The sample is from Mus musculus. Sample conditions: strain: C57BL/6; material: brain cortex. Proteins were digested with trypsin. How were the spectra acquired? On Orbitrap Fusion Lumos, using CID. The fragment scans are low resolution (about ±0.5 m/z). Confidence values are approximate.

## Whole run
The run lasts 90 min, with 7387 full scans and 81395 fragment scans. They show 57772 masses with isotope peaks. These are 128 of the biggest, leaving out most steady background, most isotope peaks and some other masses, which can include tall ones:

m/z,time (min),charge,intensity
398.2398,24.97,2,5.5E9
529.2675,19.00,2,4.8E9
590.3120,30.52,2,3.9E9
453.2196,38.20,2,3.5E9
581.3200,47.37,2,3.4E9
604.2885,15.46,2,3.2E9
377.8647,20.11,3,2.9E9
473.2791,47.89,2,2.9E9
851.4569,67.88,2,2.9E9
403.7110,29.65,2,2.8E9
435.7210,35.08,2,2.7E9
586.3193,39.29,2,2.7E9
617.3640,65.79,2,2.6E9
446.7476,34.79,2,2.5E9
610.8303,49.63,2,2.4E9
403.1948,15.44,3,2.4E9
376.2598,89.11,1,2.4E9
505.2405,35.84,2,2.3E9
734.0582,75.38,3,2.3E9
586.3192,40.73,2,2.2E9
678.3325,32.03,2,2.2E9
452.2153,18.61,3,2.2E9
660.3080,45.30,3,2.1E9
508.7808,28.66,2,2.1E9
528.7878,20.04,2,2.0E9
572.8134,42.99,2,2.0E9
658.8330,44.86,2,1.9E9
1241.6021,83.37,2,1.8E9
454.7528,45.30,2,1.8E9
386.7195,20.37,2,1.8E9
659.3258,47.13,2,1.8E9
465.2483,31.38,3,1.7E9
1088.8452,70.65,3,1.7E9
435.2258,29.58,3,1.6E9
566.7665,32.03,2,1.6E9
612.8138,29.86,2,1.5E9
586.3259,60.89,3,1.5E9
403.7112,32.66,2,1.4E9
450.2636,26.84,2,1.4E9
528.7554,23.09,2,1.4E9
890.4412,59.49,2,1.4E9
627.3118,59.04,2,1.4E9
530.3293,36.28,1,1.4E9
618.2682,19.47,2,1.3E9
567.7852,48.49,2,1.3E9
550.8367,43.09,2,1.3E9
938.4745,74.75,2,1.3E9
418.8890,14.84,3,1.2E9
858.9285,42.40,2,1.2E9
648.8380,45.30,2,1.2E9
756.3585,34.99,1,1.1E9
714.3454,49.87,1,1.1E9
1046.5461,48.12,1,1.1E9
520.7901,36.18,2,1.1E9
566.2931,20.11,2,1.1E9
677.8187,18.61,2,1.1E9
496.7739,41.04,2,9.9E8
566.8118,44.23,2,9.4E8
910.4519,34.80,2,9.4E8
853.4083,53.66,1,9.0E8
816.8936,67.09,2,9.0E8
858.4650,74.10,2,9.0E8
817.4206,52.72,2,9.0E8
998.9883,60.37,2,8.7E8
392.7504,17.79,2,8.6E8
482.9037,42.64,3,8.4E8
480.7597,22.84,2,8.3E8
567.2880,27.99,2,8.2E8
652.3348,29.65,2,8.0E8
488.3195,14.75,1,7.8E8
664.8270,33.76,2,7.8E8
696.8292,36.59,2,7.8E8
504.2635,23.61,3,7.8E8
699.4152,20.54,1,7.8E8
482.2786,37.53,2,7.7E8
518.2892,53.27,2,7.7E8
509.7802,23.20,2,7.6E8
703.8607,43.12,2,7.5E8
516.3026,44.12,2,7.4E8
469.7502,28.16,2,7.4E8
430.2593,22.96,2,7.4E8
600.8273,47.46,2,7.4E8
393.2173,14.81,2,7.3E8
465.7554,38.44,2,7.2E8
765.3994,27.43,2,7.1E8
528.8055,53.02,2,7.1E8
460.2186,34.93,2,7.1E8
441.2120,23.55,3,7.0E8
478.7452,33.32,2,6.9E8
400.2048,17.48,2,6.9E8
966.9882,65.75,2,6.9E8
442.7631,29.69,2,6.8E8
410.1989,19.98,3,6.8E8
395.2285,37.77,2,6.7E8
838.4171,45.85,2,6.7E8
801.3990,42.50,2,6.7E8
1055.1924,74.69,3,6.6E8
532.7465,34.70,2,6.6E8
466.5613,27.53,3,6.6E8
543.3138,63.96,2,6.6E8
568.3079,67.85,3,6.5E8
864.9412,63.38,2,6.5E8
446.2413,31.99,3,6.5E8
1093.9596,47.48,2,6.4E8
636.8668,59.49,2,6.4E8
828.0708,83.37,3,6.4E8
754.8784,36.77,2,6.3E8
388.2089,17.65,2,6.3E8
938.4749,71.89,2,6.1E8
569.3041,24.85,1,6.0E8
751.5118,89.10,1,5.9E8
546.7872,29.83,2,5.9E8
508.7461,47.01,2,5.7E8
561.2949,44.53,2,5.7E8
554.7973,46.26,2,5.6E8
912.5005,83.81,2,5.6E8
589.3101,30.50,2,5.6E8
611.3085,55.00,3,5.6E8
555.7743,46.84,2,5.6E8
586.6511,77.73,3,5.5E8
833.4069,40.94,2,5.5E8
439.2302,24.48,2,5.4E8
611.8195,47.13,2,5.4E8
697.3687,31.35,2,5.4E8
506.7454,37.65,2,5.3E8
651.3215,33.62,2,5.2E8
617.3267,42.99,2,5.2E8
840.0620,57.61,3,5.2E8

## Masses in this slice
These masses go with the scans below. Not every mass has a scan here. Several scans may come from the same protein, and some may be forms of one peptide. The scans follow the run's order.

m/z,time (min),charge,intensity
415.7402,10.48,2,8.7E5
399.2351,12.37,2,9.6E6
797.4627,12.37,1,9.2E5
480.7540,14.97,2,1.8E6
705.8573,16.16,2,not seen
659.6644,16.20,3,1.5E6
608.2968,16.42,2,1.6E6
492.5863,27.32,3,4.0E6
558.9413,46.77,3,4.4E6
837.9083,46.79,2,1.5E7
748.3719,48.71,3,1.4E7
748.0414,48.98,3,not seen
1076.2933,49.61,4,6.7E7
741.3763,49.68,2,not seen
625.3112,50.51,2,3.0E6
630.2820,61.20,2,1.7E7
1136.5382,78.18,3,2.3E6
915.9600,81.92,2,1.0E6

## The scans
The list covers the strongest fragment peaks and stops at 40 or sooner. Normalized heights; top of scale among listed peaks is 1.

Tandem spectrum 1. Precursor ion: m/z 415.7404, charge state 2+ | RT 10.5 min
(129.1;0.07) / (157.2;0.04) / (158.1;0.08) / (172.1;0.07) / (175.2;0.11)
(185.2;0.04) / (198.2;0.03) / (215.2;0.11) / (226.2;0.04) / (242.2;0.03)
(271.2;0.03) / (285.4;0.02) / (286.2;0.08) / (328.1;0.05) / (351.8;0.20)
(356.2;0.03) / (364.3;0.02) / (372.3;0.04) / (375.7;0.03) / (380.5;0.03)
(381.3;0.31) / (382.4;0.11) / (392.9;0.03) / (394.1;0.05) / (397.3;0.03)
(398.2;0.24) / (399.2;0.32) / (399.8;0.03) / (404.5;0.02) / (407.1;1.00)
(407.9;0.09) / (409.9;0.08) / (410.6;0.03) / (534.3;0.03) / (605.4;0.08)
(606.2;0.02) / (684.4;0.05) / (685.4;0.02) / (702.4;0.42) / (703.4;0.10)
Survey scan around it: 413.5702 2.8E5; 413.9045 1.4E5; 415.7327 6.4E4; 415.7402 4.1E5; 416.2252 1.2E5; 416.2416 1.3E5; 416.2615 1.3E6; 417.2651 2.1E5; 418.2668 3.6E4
Interpretation: KPAGVSGSK
Chance of being right: 95%
Competing matches: none found
Assigned peaks: y6 (534.3), y7 (605.4), y8 (702.4), y8(2+) (351.8), b2 (226.2), y1-H2O (129.1), a2 (198.2), precursor-H2O(2+) (407.1), y7+i (606.2), y8+i (703.4)

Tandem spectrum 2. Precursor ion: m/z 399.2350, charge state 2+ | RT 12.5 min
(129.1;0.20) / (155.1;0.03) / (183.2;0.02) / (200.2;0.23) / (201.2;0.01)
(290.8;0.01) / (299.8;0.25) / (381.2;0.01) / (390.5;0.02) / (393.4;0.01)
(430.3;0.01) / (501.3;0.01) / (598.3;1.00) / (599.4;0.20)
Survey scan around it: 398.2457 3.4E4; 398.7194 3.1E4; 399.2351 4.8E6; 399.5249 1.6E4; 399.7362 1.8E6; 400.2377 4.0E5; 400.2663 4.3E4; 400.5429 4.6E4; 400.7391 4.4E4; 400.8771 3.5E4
Interpretation: AKPASPAR
Chance of being right: 90%
Competing matches: none found
Assigned peaks: y6 (598.3), y6(2+) (299.8), b2 (200.2), b2-NH3 (183.2), precursor-H2O(2+) (390.5), y6+i (599.4)

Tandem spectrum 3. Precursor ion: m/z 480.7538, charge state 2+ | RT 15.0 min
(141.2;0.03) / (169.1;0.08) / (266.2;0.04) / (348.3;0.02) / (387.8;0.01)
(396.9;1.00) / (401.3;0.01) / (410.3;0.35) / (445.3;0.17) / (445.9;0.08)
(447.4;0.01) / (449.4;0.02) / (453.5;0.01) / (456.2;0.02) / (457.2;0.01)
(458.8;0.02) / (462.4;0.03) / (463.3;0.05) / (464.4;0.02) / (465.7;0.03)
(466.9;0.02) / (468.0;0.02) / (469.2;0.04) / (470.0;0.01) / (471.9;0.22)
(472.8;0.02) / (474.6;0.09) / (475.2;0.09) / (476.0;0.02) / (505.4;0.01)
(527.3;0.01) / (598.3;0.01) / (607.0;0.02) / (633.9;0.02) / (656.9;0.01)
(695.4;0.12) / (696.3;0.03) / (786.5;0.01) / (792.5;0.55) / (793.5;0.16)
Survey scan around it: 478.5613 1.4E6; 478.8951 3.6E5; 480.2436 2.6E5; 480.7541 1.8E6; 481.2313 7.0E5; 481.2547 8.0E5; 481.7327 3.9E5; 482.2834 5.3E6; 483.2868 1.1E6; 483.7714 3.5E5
Interpretation: APPPAASGHR
Chance of being right: 99%
Competing matches: none found
Assigned peaks: y4 (456.2), y7 (695.4), y8 (792.5), y8(2+) (396.9), y9(2+) (445.3), b2 (169.1), b3 (266.2), b9 (786.5), a2 (141.2), precursor-H2O(2+) (471.9), y7+i (696.3), y8+i (793.5)

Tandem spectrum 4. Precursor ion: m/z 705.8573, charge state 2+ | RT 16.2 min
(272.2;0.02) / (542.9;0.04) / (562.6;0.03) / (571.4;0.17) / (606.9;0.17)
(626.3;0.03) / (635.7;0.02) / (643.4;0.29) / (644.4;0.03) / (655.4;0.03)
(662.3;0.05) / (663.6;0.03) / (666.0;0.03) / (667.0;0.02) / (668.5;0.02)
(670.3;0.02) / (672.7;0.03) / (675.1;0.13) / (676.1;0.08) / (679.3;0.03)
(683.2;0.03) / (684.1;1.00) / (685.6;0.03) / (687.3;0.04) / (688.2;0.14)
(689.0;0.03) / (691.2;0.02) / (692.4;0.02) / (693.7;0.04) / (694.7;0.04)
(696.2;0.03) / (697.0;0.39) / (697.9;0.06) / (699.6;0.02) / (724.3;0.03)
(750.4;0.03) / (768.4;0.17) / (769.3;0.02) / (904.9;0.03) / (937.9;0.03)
Interpretation: TPAGPGTADSQRPR
Chance of being right: 90%
Competing matches: none found
Assigned peaks: y2 (272.2), y5 (643.4), y10(2+) (542.9), y11(2+) (571.4), y12(2+) (606.9), y13(2+) (655.4), b9 (768.4), y5-NH3 (626.3), b9-H2O (750.4), precursor-H2O(2+) (697.0), y5+i (644.4), b9+i (769.3)

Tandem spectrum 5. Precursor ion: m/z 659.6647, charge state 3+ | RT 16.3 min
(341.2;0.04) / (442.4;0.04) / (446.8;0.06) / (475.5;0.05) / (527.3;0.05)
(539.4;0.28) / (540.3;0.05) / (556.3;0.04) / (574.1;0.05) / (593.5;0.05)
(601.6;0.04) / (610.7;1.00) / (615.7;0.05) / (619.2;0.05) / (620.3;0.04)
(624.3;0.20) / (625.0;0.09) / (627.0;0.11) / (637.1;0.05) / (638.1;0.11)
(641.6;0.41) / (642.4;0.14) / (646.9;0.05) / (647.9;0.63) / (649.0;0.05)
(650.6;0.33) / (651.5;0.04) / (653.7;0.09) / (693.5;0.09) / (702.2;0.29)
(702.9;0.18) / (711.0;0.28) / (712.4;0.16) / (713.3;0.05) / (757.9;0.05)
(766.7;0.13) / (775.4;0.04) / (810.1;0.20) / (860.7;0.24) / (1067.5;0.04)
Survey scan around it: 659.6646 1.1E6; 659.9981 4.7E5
Interpretation: EQTSQRPGGSGPQQPPPTK
Chance of being right: 99%
Competing matches: none found
Assigned peaks: y4 (442.4), y5 (539.4), y8(2+) (446.8), y9(2+) (475.5), y13(2+) (624.3), y15(2+) (766.7), y16(2+) (810.1), y17(2+) (860.7), y14-H2O(2+) (693.5), b3-H2O (341.2), b5-H2O (556.3), b6-H2O (712.4), b11-H2O (1067.5), b13-H2O(2+) (646.9), b14-H2O(2+) (711.0), y14(2+) or a6 (702.2), precursor-H2O(3+) (653.7), y5+i (540.3)

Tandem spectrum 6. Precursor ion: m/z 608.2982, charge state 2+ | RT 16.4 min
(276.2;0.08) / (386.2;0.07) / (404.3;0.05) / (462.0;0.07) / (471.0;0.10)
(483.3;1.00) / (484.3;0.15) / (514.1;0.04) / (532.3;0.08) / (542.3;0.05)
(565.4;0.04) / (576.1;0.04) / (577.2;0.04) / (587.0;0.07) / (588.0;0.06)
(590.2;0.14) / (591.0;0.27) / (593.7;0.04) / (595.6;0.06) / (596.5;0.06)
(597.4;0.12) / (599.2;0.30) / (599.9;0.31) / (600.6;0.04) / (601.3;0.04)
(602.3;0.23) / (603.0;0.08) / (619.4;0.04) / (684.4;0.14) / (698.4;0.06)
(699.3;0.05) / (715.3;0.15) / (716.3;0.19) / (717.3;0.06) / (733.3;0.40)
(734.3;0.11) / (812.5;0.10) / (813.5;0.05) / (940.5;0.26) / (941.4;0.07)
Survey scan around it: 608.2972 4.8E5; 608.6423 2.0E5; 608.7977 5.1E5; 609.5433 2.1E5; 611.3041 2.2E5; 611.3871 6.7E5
Interpretation: FQQQSNPPNR
Chance of being right: 99%
Competing matches: none found
Assigned peaks: y4 (483.3), y5 (597.4), y6 (684.4), y7 (812.5), y8 (940.5), y8(2+) (471.0), b2 (276.2), b3 (404.3), b4 (532.3), b5 (619.4), b6 (733.3), b5-H2O (601.3), b5-NH3 (602.3), b6-H2O (715.3), b6-NH3 (716.3), precursor-H2O(2+) (599.2), y4+i (484.3), b6-NH3+i (717.3), b6+i (734.3), y8+i (941.4)

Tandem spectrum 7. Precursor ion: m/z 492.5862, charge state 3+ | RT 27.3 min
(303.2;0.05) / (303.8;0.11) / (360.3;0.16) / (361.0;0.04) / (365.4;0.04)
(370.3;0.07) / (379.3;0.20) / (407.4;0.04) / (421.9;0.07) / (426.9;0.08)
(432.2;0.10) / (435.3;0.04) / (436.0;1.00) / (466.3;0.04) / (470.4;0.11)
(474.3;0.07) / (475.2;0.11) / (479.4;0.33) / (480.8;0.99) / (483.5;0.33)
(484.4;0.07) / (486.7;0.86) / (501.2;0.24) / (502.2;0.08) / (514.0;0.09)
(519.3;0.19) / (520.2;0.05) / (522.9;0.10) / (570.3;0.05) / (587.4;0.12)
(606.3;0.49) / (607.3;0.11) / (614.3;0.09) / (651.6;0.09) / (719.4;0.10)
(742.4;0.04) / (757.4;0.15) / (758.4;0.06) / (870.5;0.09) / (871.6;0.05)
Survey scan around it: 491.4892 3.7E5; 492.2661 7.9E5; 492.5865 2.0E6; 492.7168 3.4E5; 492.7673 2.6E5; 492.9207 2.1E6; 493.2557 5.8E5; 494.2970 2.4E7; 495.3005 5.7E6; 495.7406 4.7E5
Interpretation: SSRPDTLLSSEQR
Chance of being right: 99%
Competing matches: none found
Assigned peaks: y3 (432.2), y4 (519.3), y5 (606.3), y5(2+) (303.8), y6 (719.4), y6(2+) (360.3), b7 (757.4), b7(2+) (379.3), b8 (870.5), b8(2+) (436.0), b9(2+) (479.4), b10(2+) (522.9), b11(2+) (587.4), y4-H2O (501.2), b7-H2O(2+) (370.3), b8-H2O(2+) (426.9), b9-H2O(2+) (470.4), b10-H2O(2+) (514.0), y11(2+) or b12(2+) (651.6), precursor-H2O(3+) (486.7), y4+i (520.2), y5+i (607.3), b7+i (758.4), b8+i (871.6)

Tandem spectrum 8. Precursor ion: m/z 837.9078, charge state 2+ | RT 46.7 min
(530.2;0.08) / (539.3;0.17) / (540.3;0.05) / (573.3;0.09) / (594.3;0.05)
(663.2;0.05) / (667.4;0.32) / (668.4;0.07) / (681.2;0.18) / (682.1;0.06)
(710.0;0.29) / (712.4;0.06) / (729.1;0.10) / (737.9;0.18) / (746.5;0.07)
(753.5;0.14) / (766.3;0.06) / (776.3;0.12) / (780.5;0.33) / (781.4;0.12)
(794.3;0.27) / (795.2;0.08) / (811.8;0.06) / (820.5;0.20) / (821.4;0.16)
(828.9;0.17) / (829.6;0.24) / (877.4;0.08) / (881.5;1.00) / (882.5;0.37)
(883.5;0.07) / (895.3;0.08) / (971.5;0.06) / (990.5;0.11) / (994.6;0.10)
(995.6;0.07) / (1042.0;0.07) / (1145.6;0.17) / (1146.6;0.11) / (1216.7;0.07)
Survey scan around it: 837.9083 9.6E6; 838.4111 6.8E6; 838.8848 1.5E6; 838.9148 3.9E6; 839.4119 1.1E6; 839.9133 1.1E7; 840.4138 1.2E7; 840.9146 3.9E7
Interpretation: SIEEAC(+47.98)LTLQHLNR
Chance of being right: 90%
Competing matches: none found
Assigned peaks: y4 (539.3), y5 (667.4), y6 (780.5), y7 (881.5), y8 (994.6), y9 (1145.6), y9(2+) (573.3), y10 (1216.7), y12(2+) (737.9), b5 (530.2), b6 (681.2), b7 (794.3), b8 (895.3), b6-H2O (663.2), b7-H2O (776.3), b8-H2O (877.4), b9-H2O (990.5), a7 (766.3), precursor-H2O(2+) (828.9), y4+i (540.3), y5+i (668.4), b6+i (682.1), y6+i (781.4), b7+i (795.2), y7+i (882.5), y8+i (995.6), y9+i (1146.6)

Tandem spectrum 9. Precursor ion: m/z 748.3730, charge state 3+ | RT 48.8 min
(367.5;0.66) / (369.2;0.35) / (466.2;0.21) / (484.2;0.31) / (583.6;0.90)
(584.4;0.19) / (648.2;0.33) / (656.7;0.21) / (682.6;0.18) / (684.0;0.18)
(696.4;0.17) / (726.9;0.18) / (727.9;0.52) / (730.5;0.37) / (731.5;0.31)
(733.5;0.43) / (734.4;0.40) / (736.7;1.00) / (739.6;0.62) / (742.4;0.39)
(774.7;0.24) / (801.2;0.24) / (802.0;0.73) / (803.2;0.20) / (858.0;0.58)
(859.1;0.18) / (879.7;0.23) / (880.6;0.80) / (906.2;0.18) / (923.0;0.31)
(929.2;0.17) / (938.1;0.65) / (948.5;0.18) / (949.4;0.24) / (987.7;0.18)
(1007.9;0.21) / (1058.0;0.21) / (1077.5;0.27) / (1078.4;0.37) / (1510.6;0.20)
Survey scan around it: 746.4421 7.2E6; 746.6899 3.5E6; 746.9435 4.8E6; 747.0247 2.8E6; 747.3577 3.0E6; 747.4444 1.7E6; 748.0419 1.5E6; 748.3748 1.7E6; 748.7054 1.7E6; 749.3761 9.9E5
Interpretation: QEPEPGPN(+0.98)VEPSFTPPAVPPR
Chance of being right: 70%
Competing matches: anything else, 30%
Assigned peaks: y3 (369.2), y7 (733.5), y7(2+) (367.5), y11(2+) (583.6), y12(2+) (648.2), y17(2+) (880.6), y20(2+) (1058.0), b4 (484.2), b9 (949.4), b10 (1078.4), b14 (1510.6), b18(2+) (938.1), b4-H2O (466.2), b13-H2O(2+) (696.4), b18-H2O(2+) (929.2), precursor-H2O(3+) (742.4)

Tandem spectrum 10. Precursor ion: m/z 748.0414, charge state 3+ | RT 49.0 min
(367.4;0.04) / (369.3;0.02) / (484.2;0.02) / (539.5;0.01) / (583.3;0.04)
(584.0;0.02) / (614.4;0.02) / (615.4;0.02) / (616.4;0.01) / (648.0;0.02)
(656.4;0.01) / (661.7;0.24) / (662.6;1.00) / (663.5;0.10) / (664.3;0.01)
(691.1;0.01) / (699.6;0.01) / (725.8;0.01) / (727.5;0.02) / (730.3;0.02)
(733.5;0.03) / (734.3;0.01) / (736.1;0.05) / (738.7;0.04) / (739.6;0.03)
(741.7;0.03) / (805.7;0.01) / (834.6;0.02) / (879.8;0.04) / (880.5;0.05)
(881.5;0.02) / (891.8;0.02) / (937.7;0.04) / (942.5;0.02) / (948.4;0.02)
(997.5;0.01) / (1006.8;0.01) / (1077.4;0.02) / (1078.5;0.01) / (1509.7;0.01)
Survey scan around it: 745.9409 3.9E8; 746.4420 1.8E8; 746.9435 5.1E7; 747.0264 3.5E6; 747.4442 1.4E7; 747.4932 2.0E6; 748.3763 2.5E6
Interpretation: QEPEPGPNVEPSFTPPAVPPR
Chance of being right: 90%
Competing matches: none found
Assigned peaks: y3 (369.3), y7 (733.5), y7(2+) (367.4), y11(2+) (583.3), y12(2+) (648.0), b4 (484.2), b9 (948.4), b10 (1077.4), b14 (1509.7), b18(2+) (937.7), y7+i (734.3), b10+i (1078.5)

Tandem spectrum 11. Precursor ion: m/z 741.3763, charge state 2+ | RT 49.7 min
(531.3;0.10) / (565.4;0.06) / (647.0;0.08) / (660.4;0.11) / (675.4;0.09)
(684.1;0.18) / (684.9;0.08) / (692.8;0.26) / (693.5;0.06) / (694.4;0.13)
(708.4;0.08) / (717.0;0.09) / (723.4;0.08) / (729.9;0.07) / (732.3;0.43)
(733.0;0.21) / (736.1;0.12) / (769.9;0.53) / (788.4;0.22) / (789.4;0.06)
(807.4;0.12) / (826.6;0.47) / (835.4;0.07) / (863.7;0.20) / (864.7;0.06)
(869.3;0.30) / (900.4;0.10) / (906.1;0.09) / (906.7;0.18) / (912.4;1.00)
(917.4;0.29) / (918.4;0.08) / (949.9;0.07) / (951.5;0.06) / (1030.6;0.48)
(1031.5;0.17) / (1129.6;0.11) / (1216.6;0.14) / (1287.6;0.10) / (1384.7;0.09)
Interpretation: PPASVLEQEQVER
Chance of being right: 90%
Competing matches: none found
Assigned peaks: y4 (531.3), y5 (660.4), y6 (788.4), y7 (917.4), y8 (1030.6), y9 (1129.6), y10 (1216.6), y11 (1287.6), y12 (1384.7), y12(2+) (692.8), b6 (565.4), b7 (694.4), b9 (951.5), y7-NH3 (900.4), y12-H2O(2+) (684.1), precursor-H2O(2+) (732.3), y6+i (789.4), y7+i (918.4), y8+i (1031.5)

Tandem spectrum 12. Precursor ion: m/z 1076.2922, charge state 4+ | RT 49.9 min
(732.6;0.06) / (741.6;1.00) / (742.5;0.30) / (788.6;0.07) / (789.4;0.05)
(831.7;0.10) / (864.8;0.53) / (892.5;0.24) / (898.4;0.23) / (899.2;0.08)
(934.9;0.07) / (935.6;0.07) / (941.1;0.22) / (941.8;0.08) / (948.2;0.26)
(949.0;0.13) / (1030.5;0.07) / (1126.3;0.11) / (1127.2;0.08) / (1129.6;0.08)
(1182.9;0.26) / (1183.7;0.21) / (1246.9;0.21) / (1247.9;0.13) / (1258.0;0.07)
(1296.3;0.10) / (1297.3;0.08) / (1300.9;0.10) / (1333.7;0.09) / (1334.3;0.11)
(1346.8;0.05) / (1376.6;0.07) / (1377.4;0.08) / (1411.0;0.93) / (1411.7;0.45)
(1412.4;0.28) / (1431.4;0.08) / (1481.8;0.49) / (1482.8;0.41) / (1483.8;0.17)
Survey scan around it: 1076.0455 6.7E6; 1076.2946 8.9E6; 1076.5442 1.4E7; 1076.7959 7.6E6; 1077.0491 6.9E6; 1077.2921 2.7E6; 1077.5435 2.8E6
Interpretation: DTELGEKPLPADASEQGRPSTAIQVTQPPASVLEQEQVER via the M+1 peak
Chance of being right: 85%
Competing matches: anything else, 15%
Assigned peaks: y8 (1030.5), y9 (1129.6), y13 (1481.8), y13(2+) (741.6), b18(2+) (948.2), b22(2+) (1126.3), b23(2+) (1182.9), b24(2+) (1246.9), b24(3+) (831.7), b25(2+) (1296.3), b25(3+) (864.8), b26(2+) (1346.8), b26(3+) (898.4), b27(2+) (1411.0), b27(3+) (941.1), b38(3+) (1333.7), b39(3+) (1376.6)

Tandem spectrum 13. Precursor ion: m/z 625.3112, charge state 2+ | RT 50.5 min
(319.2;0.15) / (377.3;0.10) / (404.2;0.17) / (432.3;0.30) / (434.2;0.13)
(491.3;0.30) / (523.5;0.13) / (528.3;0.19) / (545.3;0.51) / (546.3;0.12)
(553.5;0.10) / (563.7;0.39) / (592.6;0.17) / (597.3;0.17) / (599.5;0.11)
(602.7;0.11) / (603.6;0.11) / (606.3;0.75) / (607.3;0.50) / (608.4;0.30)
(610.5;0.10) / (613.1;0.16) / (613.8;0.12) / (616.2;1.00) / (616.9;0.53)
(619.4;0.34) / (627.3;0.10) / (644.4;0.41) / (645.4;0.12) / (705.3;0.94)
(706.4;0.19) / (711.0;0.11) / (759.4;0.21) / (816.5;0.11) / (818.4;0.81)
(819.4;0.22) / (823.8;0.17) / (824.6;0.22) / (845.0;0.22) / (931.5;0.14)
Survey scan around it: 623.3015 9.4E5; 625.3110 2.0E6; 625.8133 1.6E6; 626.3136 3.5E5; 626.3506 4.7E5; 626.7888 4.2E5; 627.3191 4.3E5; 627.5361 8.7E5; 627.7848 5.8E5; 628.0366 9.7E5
Interpretation: GFNILVDGGSDR
Chance of being right: 99%
Competing matches: none found
Assigned peaks: y3 (377.3), y4 (434.2), y5 (491.3), y6 (606.3), y7 (705.3), y8 (818.4), y9 (931.5), y10(2+) (523.5), b3 (319.2), b4 (432.3), b5 (545.3), b6 (644.4), b7 (759.4), b8 (816.5), b5-NH3 (528.3), b6-NH3 (627.3), a4 (404.2), precursor-H2O(2+) (616.2), b5+i (546.3), b6+i (645.4), y7+i (706.4), y8+i (819.4)

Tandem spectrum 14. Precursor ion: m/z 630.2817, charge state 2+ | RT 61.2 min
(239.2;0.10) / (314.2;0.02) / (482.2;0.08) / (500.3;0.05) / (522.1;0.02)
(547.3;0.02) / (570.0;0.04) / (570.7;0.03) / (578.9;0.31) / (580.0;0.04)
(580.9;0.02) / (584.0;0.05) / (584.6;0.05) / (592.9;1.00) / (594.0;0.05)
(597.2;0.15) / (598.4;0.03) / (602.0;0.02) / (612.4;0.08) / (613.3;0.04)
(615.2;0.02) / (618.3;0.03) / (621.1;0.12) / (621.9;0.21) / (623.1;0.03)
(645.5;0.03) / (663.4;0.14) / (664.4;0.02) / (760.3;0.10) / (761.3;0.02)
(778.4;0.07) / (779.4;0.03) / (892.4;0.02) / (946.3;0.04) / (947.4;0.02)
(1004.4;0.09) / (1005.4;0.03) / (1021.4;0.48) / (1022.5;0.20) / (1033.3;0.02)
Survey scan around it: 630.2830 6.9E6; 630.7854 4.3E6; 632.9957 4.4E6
Interpretation: LISWYDNEYG
Chance of being right: 99%
Competing matches: none found
Assigned peaks: y2 (239.2), y4 (482.2), y5 (597.2), y6 (760.3), y7 (946.3), b3 (314.2), b4 (500.3), b5 (663.4), b6 (778.4), b7 (892.4), b8 (1021.4), b5-H2O (645.5), b8-NH3 (1004.4), precursor-H2O(2+) (621.1), y5+i (598.4), b5+i (664.4), y6+i (761.3), b6+i (779.4), y7+i (947.4), b8-NH3+i (1005.4), b8+i (1022.5)

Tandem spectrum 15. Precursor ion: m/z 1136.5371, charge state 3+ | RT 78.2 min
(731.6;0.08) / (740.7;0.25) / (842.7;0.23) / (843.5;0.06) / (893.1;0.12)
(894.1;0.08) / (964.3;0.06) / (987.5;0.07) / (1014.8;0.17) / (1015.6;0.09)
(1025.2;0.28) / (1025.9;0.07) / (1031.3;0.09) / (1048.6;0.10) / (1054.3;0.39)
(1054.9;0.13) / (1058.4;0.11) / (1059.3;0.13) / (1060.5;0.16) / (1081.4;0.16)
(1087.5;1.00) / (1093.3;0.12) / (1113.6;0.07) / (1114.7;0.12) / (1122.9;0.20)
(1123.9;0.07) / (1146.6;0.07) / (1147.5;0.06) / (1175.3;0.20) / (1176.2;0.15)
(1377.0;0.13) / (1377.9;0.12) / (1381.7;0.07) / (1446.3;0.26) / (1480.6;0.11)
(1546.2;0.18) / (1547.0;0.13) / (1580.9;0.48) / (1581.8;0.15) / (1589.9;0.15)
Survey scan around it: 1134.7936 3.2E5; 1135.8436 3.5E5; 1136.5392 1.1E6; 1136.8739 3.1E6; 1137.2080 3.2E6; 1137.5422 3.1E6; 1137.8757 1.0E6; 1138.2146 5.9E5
Interpretation: TQEPAEPQKDELLGFTDQSFSPEDAESLSVL
Chance of being right: 90%
Competing matches: none found
Assigned peaks: y10 (1059.3), y11 (1146.6), y25(2+) (1377.0), b13(2+) (740.7), b15(2+) (842.7), b16(2+) (893.1), b18(2+) (1014.8), b19(2+) (1058.4), b21(2+) (1175.3), b28(2+) (1546.2), b27-NH3(2+) or b27-H2O(2+) (1480.6)

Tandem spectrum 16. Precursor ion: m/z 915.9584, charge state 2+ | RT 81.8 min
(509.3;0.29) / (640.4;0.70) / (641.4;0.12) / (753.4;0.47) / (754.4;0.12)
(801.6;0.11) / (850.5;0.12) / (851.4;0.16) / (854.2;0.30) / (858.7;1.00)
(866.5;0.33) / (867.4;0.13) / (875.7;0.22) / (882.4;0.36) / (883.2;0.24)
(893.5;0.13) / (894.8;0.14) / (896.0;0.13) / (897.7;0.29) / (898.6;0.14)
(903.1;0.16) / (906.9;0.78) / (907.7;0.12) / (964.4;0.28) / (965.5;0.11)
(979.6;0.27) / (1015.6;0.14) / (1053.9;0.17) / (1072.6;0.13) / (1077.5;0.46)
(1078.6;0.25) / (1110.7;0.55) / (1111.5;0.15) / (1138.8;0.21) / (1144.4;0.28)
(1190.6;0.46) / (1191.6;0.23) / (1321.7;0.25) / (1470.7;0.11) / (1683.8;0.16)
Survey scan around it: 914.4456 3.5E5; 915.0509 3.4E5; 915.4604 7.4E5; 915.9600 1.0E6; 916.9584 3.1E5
Interpretation: unassigned

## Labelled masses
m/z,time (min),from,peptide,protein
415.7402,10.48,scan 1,KPAGVSGSK,Tex2
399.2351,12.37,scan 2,AKPASPAR,Map1a
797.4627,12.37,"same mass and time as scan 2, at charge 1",AKPASPAR,Map1a
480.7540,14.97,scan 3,APPPAASGHR,Map1a
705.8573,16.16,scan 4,TPAGPGTADSQRPR,Tanc1
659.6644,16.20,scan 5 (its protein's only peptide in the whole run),EQTSQRPGGSGPQQPPPTK,Mast4 (rests on one peptide)
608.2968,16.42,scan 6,FQQQSNPPNR,Tanc1
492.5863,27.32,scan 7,SSRPDTLLSSEQR,Map1a
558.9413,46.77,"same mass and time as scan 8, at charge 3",SIEEAC(+47.98)LTLQHLNR,Map1a
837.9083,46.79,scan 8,SIEEAC(+47.98)LTLQHLNR,Map1a
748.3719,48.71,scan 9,QEPEPGPN(+0.98)VEPSFTPPAVPPR (uncertain),"Map1a, if the peptide is right"
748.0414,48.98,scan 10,QEPEPGPNVEPSFTPPAVPPR,Map1a
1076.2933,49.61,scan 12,DTELGEKPLPADASEQGRPSTAIQVTQPPASVLEQEQVER via the M+1 peak,Map1a
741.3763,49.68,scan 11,PPASVLEQEQVER,Map1a
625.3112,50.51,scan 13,GFNILVDGGSDR,Map1a
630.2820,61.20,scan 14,LISWYDNEYG,Gapdh
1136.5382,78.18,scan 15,TQEPAEPQKDELLGFTDQSFSPEDAESLSVL,Map1a
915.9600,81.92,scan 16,unlabelled,-

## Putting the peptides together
- Scans 2, 3, 7, 8, 10, 11, 12, 13 and 15: 9 peptides of Microtubule-associated protein 1A (Map1a, Q9QYR6). These scans cover residues 57-68, 155-168, 512-521, 551-590, 1113-1143, 2018-2038, 2378-2390 and 2587-2594 of its 2776 residues. Scan 9 may belong here too.
- Scans 4 and 6: 2 peptides of Protein TANC1 (Tanc1, Q0VGY8). These scans cover residues 475-488 and 1730-1739 of its 1856 residues.